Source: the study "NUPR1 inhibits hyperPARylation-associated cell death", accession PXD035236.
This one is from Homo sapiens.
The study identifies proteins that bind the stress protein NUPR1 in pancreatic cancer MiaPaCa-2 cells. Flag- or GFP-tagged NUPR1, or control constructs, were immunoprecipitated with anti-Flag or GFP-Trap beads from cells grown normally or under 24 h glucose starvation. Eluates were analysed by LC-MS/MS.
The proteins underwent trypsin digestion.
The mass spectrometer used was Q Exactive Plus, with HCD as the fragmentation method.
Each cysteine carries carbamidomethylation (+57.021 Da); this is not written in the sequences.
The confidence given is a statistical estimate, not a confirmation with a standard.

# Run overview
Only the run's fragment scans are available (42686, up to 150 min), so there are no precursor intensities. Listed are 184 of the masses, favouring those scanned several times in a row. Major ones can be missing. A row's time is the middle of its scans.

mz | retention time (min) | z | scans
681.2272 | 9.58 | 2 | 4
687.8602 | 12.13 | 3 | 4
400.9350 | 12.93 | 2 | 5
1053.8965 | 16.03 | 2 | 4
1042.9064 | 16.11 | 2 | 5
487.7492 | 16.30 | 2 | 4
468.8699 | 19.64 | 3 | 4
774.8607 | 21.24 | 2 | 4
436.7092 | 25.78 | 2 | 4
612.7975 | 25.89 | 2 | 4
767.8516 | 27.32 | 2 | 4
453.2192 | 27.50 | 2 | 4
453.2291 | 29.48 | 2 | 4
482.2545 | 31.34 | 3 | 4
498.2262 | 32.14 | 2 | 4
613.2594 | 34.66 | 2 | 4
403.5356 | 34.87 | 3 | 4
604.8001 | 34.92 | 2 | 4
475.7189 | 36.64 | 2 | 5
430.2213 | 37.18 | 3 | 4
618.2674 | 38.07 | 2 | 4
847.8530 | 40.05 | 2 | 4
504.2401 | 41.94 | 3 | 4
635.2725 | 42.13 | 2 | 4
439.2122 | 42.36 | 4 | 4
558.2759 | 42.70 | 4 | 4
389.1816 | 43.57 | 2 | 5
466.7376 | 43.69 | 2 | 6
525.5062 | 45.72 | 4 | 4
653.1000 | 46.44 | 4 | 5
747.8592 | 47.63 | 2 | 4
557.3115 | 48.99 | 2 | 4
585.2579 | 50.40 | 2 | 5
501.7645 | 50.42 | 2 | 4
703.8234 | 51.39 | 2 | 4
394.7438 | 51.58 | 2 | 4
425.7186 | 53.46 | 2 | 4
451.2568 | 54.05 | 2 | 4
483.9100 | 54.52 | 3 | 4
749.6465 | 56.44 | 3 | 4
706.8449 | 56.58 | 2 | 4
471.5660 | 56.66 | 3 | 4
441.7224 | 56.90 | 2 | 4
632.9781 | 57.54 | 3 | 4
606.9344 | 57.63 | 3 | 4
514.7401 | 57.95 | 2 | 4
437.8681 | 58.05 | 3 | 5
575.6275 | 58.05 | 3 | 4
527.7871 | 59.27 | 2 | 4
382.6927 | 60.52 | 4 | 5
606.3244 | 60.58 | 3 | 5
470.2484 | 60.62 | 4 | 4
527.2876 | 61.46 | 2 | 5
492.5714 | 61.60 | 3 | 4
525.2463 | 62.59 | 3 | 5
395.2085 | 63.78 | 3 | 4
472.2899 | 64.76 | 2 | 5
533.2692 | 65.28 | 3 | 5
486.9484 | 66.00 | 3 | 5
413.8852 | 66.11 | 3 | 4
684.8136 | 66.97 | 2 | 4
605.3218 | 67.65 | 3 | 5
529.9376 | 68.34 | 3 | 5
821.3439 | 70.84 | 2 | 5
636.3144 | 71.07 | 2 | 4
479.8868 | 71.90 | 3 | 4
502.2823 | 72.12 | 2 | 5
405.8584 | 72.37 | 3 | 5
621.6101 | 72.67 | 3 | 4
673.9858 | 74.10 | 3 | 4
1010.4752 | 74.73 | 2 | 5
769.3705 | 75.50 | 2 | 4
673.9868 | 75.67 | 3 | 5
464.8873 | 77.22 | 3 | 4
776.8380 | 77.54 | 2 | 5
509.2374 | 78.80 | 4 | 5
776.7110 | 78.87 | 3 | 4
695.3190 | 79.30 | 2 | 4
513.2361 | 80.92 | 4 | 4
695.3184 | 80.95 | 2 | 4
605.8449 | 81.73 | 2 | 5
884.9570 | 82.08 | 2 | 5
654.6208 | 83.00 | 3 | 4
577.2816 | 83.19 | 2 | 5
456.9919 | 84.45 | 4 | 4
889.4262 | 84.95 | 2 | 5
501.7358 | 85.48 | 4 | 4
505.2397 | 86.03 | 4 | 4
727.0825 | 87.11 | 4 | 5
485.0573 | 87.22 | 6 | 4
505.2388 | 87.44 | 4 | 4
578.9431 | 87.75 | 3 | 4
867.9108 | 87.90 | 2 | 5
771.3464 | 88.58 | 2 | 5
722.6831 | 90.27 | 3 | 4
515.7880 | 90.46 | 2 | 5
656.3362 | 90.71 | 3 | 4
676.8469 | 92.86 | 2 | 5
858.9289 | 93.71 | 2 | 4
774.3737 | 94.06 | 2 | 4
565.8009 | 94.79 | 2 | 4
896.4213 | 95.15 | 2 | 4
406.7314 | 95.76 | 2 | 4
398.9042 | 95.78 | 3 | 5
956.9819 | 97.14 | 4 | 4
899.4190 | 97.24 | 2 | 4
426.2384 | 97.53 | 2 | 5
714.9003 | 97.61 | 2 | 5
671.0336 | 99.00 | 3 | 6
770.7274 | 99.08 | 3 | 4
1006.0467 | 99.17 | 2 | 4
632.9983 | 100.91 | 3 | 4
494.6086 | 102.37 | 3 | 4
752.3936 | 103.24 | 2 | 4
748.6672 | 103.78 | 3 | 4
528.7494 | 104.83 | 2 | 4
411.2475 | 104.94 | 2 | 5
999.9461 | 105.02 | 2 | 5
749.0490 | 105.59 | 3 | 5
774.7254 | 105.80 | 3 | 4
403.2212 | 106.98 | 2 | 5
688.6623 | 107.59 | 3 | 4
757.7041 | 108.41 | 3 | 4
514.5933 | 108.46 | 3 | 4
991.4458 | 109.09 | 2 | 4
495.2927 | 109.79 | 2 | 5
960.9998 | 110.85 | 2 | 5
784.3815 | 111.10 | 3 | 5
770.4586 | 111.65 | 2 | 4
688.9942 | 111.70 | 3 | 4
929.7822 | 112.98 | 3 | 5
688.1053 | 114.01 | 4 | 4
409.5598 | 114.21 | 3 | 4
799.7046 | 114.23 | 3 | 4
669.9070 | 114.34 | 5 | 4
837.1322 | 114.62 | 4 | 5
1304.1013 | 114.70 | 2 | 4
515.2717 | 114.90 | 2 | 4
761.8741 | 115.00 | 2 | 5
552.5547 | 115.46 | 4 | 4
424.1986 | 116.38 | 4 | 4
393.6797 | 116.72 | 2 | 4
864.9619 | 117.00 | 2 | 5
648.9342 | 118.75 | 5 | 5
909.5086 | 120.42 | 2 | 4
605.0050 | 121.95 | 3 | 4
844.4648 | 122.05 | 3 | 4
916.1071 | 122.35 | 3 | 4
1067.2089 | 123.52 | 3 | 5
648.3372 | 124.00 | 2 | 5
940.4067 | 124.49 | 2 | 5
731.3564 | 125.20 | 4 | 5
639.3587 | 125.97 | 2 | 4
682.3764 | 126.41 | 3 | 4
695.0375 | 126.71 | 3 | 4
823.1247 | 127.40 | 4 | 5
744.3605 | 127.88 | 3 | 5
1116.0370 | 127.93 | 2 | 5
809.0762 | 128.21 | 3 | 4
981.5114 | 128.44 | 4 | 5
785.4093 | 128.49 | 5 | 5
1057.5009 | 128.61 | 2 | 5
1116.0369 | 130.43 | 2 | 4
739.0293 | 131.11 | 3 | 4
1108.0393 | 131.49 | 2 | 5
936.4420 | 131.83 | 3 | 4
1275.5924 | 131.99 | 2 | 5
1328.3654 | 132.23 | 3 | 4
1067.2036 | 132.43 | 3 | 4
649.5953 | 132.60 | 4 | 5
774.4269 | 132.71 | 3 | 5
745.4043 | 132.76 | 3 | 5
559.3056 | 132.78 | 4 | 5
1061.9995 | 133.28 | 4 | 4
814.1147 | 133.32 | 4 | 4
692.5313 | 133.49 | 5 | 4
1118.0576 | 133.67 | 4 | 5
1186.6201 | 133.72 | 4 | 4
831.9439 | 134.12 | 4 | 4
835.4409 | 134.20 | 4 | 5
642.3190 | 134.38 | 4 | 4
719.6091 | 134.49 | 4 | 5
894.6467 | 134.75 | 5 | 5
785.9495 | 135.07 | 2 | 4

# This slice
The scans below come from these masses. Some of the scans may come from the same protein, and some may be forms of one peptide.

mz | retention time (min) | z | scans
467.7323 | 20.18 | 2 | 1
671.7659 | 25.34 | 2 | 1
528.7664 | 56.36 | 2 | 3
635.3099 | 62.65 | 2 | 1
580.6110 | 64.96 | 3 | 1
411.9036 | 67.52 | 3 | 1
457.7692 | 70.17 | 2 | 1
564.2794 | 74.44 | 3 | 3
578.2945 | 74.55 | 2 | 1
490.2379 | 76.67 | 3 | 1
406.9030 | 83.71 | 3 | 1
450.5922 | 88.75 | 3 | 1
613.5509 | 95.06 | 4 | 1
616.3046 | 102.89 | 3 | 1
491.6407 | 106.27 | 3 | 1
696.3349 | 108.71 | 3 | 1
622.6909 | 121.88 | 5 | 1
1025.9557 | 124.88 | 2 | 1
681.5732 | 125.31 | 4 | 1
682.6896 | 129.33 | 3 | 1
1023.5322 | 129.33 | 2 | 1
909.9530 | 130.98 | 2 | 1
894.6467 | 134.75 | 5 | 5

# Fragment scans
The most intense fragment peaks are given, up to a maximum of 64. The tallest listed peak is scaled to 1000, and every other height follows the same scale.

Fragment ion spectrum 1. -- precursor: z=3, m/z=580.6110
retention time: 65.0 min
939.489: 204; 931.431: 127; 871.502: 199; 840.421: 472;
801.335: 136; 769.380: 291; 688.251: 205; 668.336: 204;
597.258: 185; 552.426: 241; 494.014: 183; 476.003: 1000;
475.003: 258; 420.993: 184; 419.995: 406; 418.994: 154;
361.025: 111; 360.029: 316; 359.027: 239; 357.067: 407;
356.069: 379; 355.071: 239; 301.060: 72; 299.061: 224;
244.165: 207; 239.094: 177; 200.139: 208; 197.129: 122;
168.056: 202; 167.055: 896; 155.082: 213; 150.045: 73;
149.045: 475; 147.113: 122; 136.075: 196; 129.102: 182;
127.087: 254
Candidate peptides:
- GPMNQCLVATGTHEPK (prob. 0.99)
Ion assignments: y1 at 147.113; y2 at 244.165; y6 at 668.336; y7 at 769.380; y8 at 840.421; y9 at 939.489; b2 at 155.082; b6 at 688.251; b7 at 801.335; y1-H2O at 129.102; a2 at 127.087

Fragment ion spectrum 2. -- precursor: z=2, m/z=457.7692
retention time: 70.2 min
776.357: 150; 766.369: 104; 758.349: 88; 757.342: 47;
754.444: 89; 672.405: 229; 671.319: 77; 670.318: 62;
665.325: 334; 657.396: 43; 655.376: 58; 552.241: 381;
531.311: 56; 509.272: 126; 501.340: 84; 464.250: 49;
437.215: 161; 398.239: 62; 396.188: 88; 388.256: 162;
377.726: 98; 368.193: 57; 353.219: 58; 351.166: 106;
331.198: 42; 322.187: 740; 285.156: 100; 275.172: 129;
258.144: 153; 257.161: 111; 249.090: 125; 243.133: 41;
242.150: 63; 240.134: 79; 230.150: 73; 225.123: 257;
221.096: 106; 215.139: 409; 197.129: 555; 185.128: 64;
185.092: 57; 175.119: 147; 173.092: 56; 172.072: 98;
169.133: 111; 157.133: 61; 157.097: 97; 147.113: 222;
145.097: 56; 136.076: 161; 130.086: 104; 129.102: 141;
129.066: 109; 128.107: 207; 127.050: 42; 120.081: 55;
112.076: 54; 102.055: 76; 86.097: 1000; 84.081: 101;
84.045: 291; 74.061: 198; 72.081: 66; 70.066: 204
Candidate peptides:
- ELGNIIQK (prob. 0.99)
Ion assignments: y1 at 147.113; y2 at 275.172; y3 at 388.256; y4 at 501.340; y6 at 672.405; b2 at 243.133; y1-H2O at 129.102; y1-NH3 at 130.086; y2-H2O at 257.161; y2-NH3 at 258.144; y6-NH3 at 655.376; b2-H2O at 225.123; b4-H2O at 396.188; b5-H2O at 509.272; a1 at 102.055; a2 at 215.139; int LGN at 285.156; int LGNI at 398.239; imm. E-H2O at 84.045; imm. K-NH3 at 84.081; imm. L/I at 86.097

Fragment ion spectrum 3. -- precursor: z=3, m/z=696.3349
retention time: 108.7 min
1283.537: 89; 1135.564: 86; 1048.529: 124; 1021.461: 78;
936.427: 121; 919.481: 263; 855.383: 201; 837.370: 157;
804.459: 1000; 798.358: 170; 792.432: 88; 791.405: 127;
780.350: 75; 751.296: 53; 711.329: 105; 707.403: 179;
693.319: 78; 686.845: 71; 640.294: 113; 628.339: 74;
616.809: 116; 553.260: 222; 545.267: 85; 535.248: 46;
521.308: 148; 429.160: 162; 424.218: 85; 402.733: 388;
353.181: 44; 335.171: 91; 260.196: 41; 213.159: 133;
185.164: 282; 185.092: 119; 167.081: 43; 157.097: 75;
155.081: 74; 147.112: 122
Candidate peptides:
- PGPTAESASGPSEDPSVNFLK (prob. 0.99)
Ion assignments: y1 at 147.112; y2 at 260.196; y4 at 521.308; y6 at 707.403; y7 at 804.459; y7^2 at 402.733; y8 at 919.481; y9 at 1048.529; y10 at 1135.564; y11^2 at 616.809; b2 at 155.081; b4 at 353.181; b5 at 424.218; b6 at 553.260; b7 at 640.294; b8 at 711.329; b9 at 798.358; b10 at 855.383; b14 at 1283.537; b4-H2O at 335.171; b6-H2O at 535.248; b8-H2O at 693.319; b9-H2O at 780.350; b10-H2O at 837.370; b12-H2O at 1021.461; int PS-CO at 157.097; int PS-H2O at 167.081; int PS at 185.092; int PSED at 429.160; int PSVNF at 545.267

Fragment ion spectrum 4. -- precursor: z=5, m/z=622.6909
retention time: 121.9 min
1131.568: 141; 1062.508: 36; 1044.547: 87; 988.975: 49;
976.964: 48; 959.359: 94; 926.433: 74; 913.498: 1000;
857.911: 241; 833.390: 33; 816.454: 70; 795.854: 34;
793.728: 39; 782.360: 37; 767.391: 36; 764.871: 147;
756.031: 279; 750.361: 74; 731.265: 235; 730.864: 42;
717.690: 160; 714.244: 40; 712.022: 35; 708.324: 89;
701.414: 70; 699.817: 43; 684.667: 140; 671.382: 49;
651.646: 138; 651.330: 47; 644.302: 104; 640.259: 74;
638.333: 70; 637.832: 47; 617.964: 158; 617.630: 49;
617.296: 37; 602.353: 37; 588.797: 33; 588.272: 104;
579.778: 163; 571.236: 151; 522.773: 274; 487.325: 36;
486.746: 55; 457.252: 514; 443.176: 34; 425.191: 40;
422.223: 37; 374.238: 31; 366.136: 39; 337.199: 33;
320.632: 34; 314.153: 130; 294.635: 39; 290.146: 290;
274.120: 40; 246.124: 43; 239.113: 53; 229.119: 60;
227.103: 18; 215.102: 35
Candidate peptides:
- SPEEQCLDVVTHWIQEGEEGRPKDDR (prob. 0.99)
Ion assignments: y2 at 290.146; y7^2 at 422.223; y8^2 at 486.746; y10^2 at 579.778; y11^2 at 644.302; y12^2 at 708.324; y13^2 at 764.871; y14^2 at 857.911; y15^2 at 926.433; y15^3 at 617.964; y16^2 at 976.964; y16^3 at 651.646; y17^3 at 684.667; y18^3 at 717.690; y19^3 at 756.031; y20^3 at 793.728; b4 at 443.176; b5 at 571.236; b6 at 731.265; y12-NH3^2 at 699.817; b6-NH3 at 714.244; int DV at 215.102; int PE at 227.103; int LD at 229.119; int TH at 239.113; int CL at 274.120; int THW at 425.191

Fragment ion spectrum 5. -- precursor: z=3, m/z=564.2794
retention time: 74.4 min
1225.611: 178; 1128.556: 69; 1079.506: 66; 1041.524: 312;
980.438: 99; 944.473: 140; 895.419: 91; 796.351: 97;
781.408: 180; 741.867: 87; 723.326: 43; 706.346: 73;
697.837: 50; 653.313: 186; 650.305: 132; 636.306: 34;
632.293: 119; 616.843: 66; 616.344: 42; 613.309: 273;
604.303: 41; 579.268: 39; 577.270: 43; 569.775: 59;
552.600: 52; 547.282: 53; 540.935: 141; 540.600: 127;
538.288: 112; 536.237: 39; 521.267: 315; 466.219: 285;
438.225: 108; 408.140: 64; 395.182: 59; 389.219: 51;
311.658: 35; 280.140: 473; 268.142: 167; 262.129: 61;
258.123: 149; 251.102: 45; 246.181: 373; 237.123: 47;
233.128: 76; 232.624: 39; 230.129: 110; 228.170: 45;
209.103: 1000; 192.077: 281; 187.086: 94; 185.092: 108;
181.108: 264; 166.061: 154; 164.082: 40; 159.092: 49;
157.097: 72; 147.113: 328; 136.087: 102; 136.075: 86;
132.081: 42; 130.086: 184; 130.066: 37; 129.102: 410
Candidate peptides:
- AHAWPSPYKDYEVK (prob. 0.99)
Ion assignments: y1 at 147.113; y2 at 246.181; y4 at 538.288; y5 at 653.313; y6 at 781.408; y7 at 944.473; y8 at 1041.524; y8^2 at 521.267; y9 at 1128.556; y10 at 1225.611; y10^2 at 613.309; y11^2 at 706.346; y12^2 at 741.867; y13^3 at 540.600; b2 at 209.103; b3 at 280.140; b4 at 466.219; b6 at 650.305; b10^2 at 577.270; b12^2 at 723.326; y1-H2O at 129.102; y1-NH3 at 130.086; y2-H2O at 228.170; y10-H2O^2 at 604.303; y11-NH3^2 at 697.837; b3-H2O at 262.129; b6-H2O at 632.293; a2 at 181.108; a4 at 438.225; int PS-CO at 157.097; int PS at 185.092; int AW-CO at 230.129; int AW at 258.123; int PYK at 389.219; int HAW at 395.182; int DYE at 408.140; int KDYE at 536.237; int PYKDYE at 796.351; imm. Y at 136.075; imm. W at 159.092; y13^3 13C at 540.935

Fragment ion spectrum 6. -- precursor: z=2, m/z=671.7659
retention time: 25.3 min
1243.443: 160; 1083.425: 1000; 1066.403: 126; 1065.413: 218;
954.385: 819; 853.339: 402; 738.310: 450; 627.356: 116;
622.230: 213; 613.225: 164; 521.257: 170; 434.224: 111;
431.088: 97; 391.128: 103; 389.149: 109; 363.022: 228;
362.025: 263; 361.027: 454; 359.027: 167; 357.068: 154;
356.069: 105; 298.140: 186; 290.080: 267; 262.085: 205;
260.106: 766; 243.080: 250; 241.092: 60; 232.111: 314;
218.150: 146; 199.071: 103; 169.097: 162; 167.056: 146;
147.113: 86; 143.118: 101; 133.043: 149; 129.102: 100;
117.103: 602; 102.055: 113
Candidate peptides:
- VCETDGCSSEAK (prob. 0.99)
Ion assignments: y1 at 147.113; y2 at 218.150; y4 at 434.224; y5 at 521.257; y7 at 738.310; y8 at 853.339; y9 at 954.385; y10 at 1083.425; y11 at 1243.443; y11^2 at 622.230; b2 at 260.106; b3 at 389.149; y1-H2O at 129.102; y10-H2O at 1065.413; y10-NH3 at 1066.403; y11-H2O^2 at 613.225; a2 at 232.111; int CE-CO at 262.085; int CE at 290.080; int CET at 391.128; imm. E at 102.055; imm. C(cam) at 133.043

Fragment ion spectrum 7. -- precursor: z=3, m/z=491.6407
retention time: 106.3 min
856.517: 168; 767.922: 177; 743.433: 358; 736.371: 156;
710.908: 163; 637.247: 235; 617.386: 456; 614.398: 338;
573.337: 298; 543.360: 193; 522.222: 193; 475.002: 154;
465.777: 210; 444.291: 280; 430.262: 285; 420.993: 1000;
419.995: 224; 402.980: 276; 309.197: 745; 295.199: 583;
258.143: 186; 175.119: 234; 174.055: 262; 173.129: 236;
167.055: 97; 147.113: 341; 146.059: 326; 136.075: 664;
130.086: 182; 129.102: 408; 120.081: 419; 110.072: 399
Candidate peptides:
- IRLPHLEAVVIGR (prob. 0.99)
Ion assignments: y1 at 175.119; y4 at 444.291; y5 at 543.360; y6 at 614.398; y7 at 743.433; y8 at 856.517; b5 at 617.386; b5^2 at 309.197; b7^2 at 430.262; b8^2 at 465.777; imm. H at 110.072

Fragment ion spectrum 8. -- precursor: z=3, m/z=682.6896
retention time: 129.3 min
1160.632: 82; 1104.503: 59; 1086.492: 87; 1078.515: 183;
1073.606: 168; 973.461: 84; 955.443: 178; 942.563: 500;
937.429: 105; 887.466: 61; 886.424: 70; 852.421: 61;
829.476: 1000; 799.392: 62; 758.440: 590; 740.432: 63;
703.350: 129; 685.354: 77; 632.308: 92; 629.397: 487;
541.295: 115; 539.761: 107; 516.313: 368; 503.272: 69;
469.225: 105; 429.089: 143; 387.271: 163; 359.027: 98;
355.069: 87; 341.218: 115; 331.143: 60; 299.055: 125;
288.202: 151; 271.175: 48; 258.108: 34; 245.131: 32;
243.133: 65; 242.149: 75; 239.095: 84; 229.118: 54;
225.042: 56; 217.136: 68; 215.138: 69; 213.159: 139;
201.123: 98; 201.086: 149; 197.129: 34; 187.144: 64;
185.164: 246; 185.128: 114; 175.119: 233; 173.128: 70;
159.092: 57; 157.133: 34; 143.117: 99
Candidate peptides:
- VIQAEGSNSSMLAEIEVLR (prob. 0.99)
Ion assignments: y1 at 175.119; y2 at 288.202; y3 at 387.271; y4 at 516.313; y5 at 629.397; y6 at 758.440; y7 at 829.476; y8 at 942.563; y9 at 1073.606; y10 at 1160.632; b2 at 213.159; b3 at 341.218; b5 at 541.295; b7 at 685.354; b8 at 799.392; b9 at 886.424; b10 at 973.461; b11 at 1104.503; y2-NH3 at 271.175; y6-H2O at 740.432; b10-H2O at 955.443; b11-H2O at 1086.492; a2 at 185.164; int LA-CO at 157.133; int LA at 185.128; int AE at 201.086; int EV-CO at 201.123; int EI-CO at 215.138; int ML-CO at 217.136; int EV at 229.118; int IQ at 242.149; int EI at 243.133; int ML at 245.131; int AEG at 258.108

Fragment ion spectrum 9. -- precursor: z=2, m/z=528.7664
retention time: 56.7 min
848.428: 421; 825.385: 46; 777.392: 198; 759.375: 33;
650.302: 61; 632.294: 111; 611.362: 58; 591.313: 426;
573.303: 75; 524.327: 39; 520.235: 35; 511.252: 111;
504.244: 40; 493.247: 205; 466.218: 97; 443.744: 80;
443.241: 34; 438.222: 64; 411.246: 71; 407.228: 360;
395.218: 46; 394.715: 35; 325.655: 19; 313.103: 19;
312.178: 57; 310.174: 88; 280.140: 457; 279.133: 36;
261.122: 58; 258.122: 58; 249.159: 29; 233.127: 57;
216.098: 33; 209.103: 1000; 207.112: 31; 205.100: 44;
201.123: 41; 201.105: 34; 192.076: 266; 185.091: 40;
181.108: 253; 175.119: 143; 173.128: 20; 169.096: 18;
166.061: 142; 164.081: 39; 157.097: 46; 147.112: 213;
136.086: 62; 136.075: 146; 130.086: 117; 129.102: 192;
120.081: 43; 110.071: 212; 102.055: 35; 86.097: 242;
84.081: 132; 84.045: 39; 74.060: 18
Against scan 5, this peptide measures about 634.30 Da lighter. The peaks in common include that scan's b2, b3, b4, b6 and y1. Moved by the same mass: scan 5's y7 to 310.174 (y2 here), y8 to 407.228 (y3 here), y10 to 591.313 (y5 here).
Candidate peptides:
- AHAWPSPYK (prob. 0.99)
Ion assignments: y1 at 147.112; y2 at 310.174; y3 at 407.228; y5 at 591.313; y6 at 777.392; y7 at 848.428; y8^2 at 493.247; b2 at 209.103; b3 at 280.140; b4 at 466.218; b6 at 650.302; b6^2 at 325.655; y1-H2O at 129.102; y1-NH3 at 130.086; y5-H2O at 573.303; y6-H2O at 759.375; b6-H2O at 632.294; a2 at 181.108; a4 at 438.222; int PS-CO at 157.097; int PS at 185.091; int PY-CO at 233.127; int AW at 258.122; int PY at 261.122; imm. K-NH3 at 84.081; imm. H at 110.071; imm. Y at 136.075

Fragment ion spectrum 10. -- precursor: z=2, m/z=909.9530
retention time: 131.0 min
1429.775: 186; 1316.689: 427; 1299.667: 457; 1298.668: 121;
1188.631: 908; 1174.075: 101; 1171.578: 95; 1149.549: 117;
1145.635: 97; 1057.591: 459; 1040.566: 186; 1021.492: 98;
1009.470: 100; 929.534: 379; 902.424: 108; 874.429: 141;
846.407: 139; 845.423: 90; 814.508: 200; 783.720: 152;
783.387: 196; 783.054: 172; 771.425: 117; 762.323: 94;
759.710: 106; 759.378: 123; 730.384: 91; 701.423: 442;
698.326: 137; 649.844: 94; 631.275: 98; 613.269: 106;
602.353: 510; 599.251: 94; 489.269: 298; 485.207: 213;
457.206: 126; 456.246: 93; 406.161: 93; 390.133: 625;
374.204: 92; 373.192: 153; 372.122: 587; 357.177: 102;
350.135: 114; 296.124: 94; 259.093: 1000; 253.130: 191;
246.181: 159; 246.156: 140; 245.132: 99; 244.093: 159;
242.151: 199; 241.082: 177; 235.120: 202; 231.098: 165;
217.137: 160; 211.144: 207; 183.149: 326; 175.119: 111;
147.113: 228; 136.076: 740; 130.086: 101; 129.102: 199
Candidate peptides:
- EEMLQMQDIVLNEVK (prob. 0.99)
Ion assignments: y1 at 147.113; y2 at 246.181; y4 at 489.269; y5 at 602.353; y6 at 701.423; y7 at 814.508; y8 at 929.534; y9 at 1057.591; y10 at 1188.631; y11 at 1316.689; y12 at 1429.775; y14^2 at 845.423; b2 at 259.093; b3 at 390.133; b5 at 631.275; b6 at 762.323; y1-H2O at 129.102; y1-NH3 at 130.086; y9-NH3 at 1040.566; y11-H2O at 1298.668; y11-NH3 at 1299.667; y11-H2O^2 at 649.844; b2-H2O at 241.082; b3-H2O at 372.122; b4-H2O at 485.207; b5-H2O at 613.269; a2 at 231.098; int ML-CO at 217.137; int LQ at 242.151; int QD at 244.093; int ML at 245.132; int QDI at 357.177; int MLQ at 373.192; int QDIV at 456.246

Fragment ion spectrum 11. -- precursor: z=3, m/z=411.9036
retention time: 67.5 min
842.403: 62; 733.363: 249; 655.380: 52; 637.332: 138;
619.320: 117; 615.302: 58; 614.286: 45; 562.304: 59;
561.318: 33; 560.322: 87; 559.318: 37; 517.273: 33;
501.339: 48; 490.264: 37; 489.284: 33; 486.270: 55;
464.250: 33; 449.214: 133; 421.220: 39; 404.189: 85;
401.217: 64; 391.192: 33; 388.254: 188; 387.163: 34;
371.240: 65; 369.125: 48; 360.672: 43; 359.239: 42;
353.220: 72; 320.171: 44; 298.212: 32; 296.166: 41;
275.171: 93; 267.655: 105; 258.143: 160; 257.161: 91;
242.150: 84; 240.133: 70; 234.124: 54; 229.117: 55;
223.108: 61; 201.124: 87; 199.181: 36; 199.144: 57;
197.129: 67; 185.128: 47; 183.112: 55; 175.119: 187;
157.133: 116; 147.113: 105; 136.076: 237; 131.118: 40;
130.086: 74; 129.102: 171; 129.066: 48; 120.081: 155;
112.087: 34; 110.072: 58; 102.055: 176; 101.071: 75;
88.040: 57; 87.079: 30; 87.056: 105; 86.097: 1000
Against scan 2, this peptide measures about 319.17 Da heavier. The peaks in common include that scan's y1, y2, y3 and y4.
Candidate peptides:
- YRELGNIIQK (prob. 0.99)
Ion assignments: y1 at 147.113; y2 at 275.171; y3 at 388.254; y4 at 501.339; b2 at 320.171; b3 at 449.214; b5 at 619.320; b6 at 733.363; y1-H2O at 129.102; y1-NH3 at 130.086; y2-H2O at 257.161; y2-NH3 at 258.143; y6-NH3 at 655.380; a3 at 421.220; int IQ at 242.150; imm. L/I at 86.097; imm. N at 87.056; imm. Q at 101.071; imm. E at 102.055; imm. R-NH3 at 112.087; imm. Y at 136.076

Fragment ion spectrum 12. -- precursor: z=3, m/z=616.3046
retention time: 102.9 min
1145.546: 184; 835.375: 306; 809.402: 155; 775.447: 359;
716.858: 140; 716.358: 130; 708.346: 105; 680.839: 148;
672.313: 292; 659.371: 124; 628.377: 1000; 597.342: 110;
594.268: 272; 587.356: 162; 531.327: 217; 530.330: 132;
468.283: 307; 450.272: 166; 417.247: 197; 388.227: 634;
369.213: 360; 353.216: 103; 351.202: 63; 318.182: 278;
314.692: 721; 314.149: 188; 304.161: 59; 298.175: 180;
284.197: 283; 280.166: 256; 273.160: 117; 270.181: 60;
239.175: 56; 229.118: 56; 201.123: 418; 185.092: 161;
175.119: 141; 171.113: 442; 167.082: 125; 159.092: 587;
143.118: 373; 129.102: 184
Candidate peptides: unidentified

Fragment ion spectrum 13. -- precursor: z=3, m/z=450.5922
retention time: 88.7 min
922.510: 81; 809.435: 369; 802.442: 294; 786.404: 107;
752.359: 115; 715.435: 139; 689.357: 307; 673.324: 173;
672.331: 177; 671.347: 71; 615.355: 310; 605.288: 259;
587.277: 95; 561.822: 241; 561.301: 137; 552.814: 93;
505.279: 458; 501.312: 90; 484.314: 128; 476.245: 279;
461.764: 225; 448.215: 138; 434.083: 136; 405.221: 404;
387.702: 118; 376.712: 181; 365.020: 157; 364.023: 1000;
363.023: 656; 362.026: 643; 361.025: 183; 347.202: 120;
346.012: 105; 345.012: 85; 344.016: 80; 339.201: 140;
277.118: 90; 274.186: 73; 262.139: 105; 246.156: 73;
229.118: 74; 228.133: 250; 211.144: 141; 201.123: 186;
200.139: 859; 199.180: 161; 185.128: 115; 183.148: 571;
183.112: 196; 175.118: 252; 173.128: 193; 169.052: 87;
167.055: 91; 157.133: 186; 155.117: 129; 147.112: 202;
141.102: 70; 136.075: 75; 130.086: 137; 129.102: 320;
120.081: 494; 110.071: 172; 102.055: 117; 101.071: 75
Candidate peptides:
- NLLSLGHNNIVR (prob. 0.99)
Ion assignments: y1 at 175.118; y2 at 274.186; y4 at 501.312; y5 at 615.355; y6^2 at 376.712; y7 at 809.435; y7^2 at 405.221; y8 at 922.510; y8^2 at 461.764; y9^2 at 505.279; y10^2 at 561.822; b2 at 228.133; y10-H2O^2 at 552.814; a2 at 200.139; imm. H at 110.071

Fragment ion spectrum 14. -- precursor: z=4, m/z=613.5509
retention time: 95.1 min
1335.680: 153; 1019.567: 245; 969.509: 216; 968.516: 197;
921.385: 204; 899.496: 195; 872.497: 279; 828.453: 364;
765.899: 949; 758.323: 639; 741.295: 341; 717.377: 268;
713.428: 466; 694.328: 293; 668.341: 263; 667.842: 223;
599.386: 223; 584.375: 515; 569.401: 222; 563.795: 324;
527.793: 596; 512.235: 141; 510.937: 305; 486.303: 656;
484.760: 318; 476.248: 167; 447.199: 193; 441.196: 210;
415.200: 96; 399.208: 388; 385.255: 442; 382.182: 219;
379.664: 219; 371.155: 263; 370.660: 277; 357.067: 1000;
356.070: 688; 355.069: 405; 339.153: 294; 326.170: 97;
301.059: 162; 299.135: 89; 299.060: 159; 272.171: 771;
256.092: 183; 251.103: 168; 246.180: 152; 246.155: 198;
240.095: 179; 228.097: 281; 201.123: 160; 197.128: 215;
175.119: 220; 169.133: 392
Candidate peptides:
- QRNPM[+15.9949]DYPVEDAFCKPQLVK (prob. 0.90)
Ion assignments: y2 at 246.180; y5 at 584.375; y7 at 872.497; y8 at 1019.567; y11^2 at 667.842; y12^2 at 717.377; y13^2 at 765.899; y13^3 at 510.937; b3 at 399.208; b6 at 758.323; b6^2 at 379.664; b7 at 921.385; b3-NH3 at 382.182; b6-CH4SO at 694.328; b6-NH3 at 741.295; b6-H2O^2 at 370.660; b6-NH3^2 at 371.155; int PVE at 326.170; int PVED at 441.196; int PVEDA at 512.235; y11^2 13C at 668.341

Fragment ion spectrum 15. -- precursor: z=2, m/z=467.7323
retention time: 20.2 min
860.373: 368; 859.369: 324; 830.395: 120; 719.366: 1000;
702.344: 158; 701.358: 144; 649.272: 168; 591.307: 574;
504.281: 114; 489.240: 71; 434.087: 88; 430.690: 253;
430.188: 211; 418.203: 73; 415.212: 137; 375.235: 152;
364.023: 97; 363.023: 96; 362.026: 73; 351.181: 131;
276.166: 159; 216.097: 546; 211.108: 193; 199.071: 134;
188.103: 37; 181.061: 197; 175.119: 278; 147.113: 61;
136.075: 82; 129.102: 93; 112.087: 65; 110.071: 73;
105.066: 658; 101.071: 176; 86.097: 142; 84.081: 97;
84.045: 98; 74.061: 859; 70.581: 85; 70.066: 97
Candidate peptides:
- SQQSEVTR (prob. 0.99)
Ion assignments: y1 at 175.119; y2 at 276.166; y3 at 375.235; y4 at 504.281; y5 at 591.307; y6 at 719.366; b2 at 216.097; y6-H2O at 701.358; y6-NH3 at 702.344; y6-H2O^2 at 351.181; y7-NH3 at 830.395; y7-H2O^2 at 415.212; b2-NH3 at 199.071; a2 at 188.103; imm. T at 74.061; imm. E-H2O at 84.045; imm. Q at 101.071; imm. R-NH3 at 112.087

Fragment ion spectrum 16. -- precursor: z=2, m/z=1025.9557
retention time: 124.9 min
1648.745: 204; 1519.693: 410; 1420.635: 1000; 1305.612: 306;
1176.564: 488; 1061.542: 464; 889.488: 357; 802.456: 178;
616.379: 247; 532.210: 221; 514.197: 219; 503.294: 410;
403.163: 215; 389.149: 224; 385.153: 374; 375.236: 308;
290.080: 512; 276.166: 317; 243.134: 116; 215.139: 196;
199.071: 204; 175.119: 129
Candidate peptides:
- ELCEVDEDGDSWLQVTR (prob. 0.99)
Ion assignments: y1 at 175.119; y2 at 276.166; y3 at 375.236; y4 at 503.294; y5 at 616.379; y6 at 802.456; y7 at 889.488; y9 at 1061.542; y10 at 1176.564; y11 at 1305.612; y12 at 1420.635; y13 at 1519.693; y14 at 1648.745; b2 at 243.134; b3 at 403.163; b4 at 532.210; b3-H2O at 385.153; b4-H2O at 514.197; a2 at 215.139; int CE at 290.080; int CEV at 389.149

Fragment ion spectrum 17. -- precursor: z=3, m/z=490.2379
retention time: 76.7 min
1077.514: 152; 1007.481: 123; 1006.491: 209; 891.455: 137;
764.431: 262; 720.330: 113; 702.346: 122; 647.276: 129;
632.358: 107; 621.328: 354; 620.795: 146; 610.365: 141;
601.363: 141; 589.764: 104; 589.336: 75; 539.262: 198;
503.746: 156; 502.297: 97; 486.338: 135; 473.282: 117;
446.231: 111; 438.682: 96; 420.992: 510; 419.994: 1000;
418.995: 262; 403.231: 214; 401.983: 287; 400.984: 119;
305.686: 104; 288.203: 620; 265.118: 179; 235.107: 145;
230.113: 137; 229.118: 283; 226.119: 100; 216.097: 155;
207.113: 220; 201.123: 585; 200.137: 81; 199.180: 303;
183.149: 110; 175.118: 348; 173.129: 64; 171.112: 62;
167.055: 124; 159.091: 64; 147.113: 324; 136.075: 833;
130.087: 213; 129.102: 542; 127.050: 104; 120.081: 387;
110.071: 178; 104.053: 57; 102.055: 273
Candidate peptides:
- VEYADCVDKLEK (prob. 0.99)
Ion assignments: y1 at 147.113; y5 at 632.358; y7 at 891.455; y7^2 at 446.231; y8 at 1006.491; y8^2 at 503.746; y9 at 1077.514; y9^2 at 539.262; y10^2 at 620.795; b2 at 229.118; y1-H2O at 129.102; y1-NH3 at 130.087; a2 at 201.123; imm. E at 102.055; imm. Y at 136.075

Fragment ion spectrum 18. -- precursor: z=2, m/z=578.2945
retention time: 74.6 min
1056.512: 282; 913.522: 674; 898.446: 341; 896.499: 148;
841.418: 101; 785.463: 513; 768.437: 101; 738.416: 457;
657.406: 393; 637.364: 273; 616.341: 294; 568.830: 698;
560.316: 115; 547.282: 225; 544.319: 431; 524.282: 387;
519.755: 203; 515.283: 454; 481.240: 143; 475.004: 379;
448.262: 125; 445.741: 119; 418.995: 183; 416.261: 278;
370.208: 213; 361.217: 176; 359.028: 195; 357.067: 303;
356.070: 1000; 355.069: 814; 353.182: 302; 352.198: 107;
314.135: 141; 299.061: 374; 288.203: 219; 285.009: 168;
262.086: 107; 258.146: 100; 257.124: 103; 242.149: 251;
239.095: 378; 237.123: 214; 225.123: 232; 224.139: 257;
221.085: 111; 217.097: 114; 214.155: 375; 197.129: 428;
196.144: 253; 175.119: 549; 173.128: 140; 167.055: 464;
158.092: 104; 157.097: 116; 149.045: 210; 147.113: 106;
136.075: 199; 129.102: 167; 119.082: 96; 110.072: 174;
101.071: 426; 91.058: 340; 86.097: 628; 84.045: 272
Candidate peptides:
- VGTCTLYSVR (prob. 0.99)
Ion assignments: y1 at 175.119; y3 at 361.217; y4 at 524.282; y5 at 637.364; y6 at 738.416; y7 at 898.446; y9 at 1056.512; b2 at 157.097; b3 at 258.146; y1-NH3 at 158.092; y9-H2O^2 at 519.755; a2 at 129.102; imm. L/I at 86.097; imm. Y at 136.075
Probable second peptide in the scan: QLQQLQQLR/2 at m/z 577.83, with b2 at 242.149; y2 at 288.203; b3 at 370.208; y3 at 416.261; y4 at 544.319; y5 at 657.406; y6 at 785.463; y7 at 913.522

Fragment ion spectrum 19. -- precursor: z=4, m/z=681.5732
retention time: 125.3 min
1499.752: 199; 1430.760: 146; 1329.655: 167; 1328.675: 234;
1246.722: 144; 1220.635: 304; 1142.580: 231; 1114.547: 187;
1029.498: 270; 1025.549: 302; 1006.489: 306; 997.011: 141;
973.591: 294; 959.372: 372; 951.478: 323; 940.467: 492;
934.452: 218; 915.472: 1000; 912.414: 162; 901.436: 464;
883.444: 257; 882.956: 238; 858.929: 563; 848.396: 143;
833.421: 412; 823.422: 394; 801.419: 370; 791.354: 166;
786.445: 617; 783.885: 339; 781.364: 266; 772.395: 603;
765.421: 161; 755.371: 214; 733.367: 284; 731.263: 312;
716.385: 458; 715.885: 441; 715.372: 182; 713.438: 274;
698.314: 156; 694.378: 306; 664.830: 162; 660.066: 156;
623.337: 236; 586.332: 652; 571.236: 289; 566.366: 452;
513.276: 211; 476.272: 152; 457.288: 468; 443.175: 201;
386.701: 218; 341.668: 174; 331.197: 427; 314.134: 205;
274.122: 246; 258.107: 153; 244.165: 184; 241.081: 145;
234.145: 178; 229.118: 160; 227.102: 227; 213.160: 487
Relative to scan 4, this peptide measures about 386.15 Da lighter. Recurring here: that scan's b4, b5 and b6. Shifted by that mass, divided by the ion's charge: that scan's y10^2 to 386.701 (y7^2 here), y14^2 to 664.830 (y11^2 here), y15^2 to 733.367 (y12^2 here), y16^2 to 783.885 (y13^2 here).
Candidate peptides:
- SPEEQCLDVVTHWIQEGEEGRPK (prob. 0.99)
Ion assignments: y2 at 244.165; y4 at 457.288; y5 at 586.332; y6 at 715.372; y7 at 772.395; y7^2 at 386.701; y8 at 901.436; y9 at 1029.498; y10 at 1142.580; y11^2 at 664.830; y12^2 at 733.367; y13^2 at 783.885; y14^2 at 833.421; y15^2 at 882.956; y16^2 at 940.467; y17^2 at 997.011; b3 at 314.134; b4 at 443.175; b5 at 571.236; b6 at 731.263; b8 at 959.372; b12^2 at 698.314; b13^2 at 791.354; y7-NH3 at 755.371; int PE at 227.102; int LD at 229.118; int EQ at 258.107; int CL at 274.122

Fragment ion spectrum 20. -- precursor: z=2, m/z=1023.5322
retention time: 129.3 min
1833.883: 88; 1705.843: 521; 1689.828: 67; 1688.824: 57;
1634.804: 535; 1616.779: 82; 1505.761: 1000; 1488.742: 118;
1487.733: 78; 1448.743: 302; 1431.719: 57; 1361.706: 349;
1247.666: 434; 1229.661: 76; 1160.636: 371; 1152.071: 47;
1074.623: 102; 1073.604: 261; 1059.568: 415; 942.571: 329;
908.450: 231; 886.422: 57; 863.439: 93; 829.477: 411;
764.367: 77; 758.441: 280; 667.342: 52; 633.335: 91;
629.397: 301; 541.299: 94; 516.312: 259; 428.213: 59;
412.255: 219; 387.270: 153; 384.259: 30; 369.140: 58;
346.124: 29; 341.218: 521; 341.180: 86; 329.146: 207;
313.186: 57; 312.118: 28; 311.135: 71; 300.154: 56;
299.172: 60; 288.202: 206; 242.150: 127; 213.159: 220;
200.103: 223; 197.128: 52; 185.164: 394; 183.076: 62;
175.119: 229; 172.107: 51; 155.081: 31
The same neutral mass as scan 8, at another charge and at about the same time. The peaks in common include scan 8's y2, y3, y4, y5, y6, y7, y9 and y10.
Candidate peptides:
- VIQAEGSNSSMLAEIEVLR (prob. 0.99)
Ion assignments: y1 at 175.119; y2 at 288.202; y3 at 387.270; y4 at 516.312; y5 at 629.397; y6 at 758.441; y7 at 829.477; y9 at 1073.604; y10 at 1160.636; y11 at 1247.666; y12 at 1361.706; y13 at 1448.743; y14 at 1505.761; y15 at 1634.804; y16 at 1705.843; y17 at 1833.883; b2 at 213.159; b3 at 341.218; b4 at 412.255; b5 at 541.299; b9 at 886.422; y11-H2O at 1229.661; y13-NH3 at 1431.719; y14-NH3 at 1488.742; y15-H2O at 1616.779; y16-NH3 at 1688.824; y17-H2O^2 at 908.450; b7-H2O at 667.342; a2 at 185.164; a4 at 384.259; int QA-CO at 172.107; int QA at 200.103; int IQ at 242.150; int QAE-H2O at 311.135; int IQA at 313.186; int QAE at 329.146; y16-NH3 13C at 1689.828

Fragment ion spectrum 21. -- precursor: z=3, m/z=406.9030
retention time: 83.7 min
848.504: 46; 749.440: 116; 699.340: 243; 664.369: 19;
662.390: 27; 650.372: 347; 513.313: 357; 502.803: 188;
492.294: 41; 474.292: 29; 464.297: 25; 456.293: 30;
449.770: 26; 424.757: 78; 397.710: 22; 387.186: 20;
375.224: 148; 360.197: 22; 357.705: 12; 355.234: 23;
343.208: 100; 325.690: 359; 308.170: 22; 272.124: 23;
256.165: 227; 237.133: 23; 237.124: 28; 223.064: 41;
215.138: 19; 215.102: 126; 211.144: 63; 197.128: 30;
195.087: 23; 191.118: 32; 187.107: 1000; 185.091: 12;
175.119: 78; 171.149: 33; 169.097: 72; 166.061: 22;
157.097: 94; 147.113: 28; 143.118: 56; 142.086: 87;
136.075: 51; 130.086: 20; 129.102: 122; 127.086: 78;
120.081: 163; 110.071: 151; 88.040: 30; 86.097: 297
Candidate peptides:
- DVGVVVHGLPAR (prob. 0.99)
Ion assignments: y1 at 175.119; y3 at 343.208; y4 at 456.293; y5 at 513.313; y6 at 650.372; y6^2 at 325.690; y7 at 749.440; y7^2 at 375.224; y8 at 848.504; y8^2 at 424.757; y9^2 at 474.292; y10^2 at 502.803; b2 at 215.102; b3 at 272.124; a1 at 88.040; a2 at 187.107; int VG-CO at 129.102; int VG at 157.097; int PA at 169.097; int HG at 195.087; int LP at 211.144; int VH at 237.133; int VGV at 256.165; int HGL at 308.170; int VGVV at 355.234; imm. L/I at 86.097; imm. H at 110.071

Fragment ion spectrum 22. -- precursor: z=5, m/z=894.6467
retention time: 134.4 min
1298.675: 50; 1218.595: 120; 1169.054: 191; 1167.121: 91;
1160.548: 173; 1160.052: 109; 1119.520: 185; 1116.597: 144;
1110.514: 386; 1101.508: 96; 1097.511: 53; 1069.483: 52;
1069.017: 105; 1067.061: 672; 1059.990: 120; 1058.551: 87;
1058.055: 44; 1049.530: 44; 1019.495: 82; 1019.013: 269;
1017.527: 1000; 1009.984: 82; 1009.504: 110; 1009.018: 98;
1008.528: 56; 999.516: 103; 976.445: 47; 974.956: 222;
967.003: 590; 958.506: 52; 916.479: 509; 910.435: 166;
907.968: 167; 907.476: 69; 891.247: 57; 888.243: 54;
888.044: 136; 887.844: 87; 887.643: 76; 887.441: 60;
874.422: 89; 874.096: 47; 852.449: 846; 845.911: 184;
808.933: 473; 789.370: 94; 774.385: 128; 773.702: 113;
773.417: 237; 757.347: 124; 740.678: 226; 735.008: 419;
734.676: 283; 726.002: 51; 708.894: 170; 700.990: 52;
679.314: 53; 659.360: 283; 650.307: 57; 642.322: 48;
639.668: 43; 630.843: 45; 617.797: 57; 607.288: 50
Candidate peptides: no peptide assigned

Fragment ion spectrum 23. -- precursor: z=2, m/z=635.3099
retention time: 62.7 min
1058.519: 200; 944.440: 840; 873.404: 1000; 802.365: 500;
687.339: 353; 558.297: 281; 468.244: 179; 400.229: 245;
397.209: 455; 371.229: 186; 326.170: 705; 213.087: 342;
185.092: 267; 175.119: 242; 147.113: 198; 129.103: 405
Candidate peptides:
- DPLAADESAPQR (prob. 0.99)
Ion assignments: y1 at 175.119; y3 at 400.229; y5 at 558.297; y6 at 687.339; y7 at 802.365; y8 at 873.404; y9 at 944.440; b2 at 213.087; b3 at 326.170; b4 at 397.209; b5 at 468.244; a2 at 185.092

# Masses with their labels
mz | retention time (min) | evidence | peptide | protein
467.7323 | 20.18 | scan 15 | SQQSEVTR | SH3BGRL3
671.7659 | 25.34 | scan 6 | VCETDGCSSEAK | METAP1
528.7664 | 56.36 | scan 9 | AHAWPSPYK | GPRC5A
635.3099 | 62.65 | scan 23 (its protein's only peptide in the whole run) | DPLAADESAPQR | LTV1 (rests on one peptide)
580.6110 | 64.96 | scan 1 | GPMNQCLVATGTHEPK | PLAUR
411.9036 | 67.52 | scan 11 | YRELGNIIQK | METAP1
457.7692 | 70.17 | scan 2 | ELGNIIQK | METAP1
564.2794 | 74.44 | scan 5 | AHAWPSPYKDYEVK | GPRC5A
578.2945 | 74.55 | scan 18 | VGTCTLYSVR | PLD2
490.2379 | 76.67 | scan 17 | VEYADCVDKLEK | NUP188
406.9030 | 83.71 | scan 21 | DVGVVVHGLPAR | PLD2
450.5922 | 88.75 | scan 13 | NLLSLGHNNIVR | CSTF1
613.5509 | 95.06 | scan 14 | QRNPM[+15.9949]DYPVEDAFCKPQLVK | GPRC5A
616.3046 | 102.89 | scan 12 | not assigned | -
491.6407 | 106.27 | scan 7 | IRLPHLEAVVIGR | APTX
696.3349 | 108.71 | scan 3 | PGPTAESASGPSEDPSVNFLK | SQSTM1
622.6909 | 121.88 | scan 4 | SPEEQCLDVVTHWIQEGEEGRPKDDR | PLAUR
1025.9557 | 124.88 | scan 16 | ELCEVDEDGDSWLQVTR | NUP188
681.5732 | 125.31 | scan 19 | SPEEQCLDVVTHWIQEGEEGRPK | PLAUR
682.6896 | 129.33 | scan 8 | VIQAEGSNSSMLAEIEVLR | LUZP1
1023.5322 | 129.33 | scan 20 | VIQAEGSNSSMLAEIEVLR | LUZP1
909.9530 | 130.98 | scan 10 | EEMLQMQDIVLNEVK | POLB
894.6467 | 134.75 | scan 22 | not assigned | -

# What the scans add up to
- Scans 1, 4 and 19: 3 peptides of Urokinase plasminogen activator surface receptor (PLAUR, Q03405). These scans cover residues 139-164 and 239-254 of its 335 residues.
- Scans 2, 6 and 11: 3 peptides of Methionine aminopeptidase 1 (METAP1, P53582). These scans cover residues 8-19 and 269-278 of its 386 residues.
- Scans 5, 9 and 14: 3 peptides of Retinoic acid-induced protein 3 (GPRC5A, Q8NFJ5). These scans cover residues 271-290 and 340-353 of its 357 residues.
- Scans 16 and 17: 2 peptides of Nucleoporin NUP188 (NUP188, Q5SRE5). These scans cover residues 156-167 and 1292-1308 of its 1749 residues.
- Scans 18 and 21: 2 peptides of Phospholipase D2 (PLD2, O14939). These scans cover residues 81-90 and 542-553 of its 933 residues.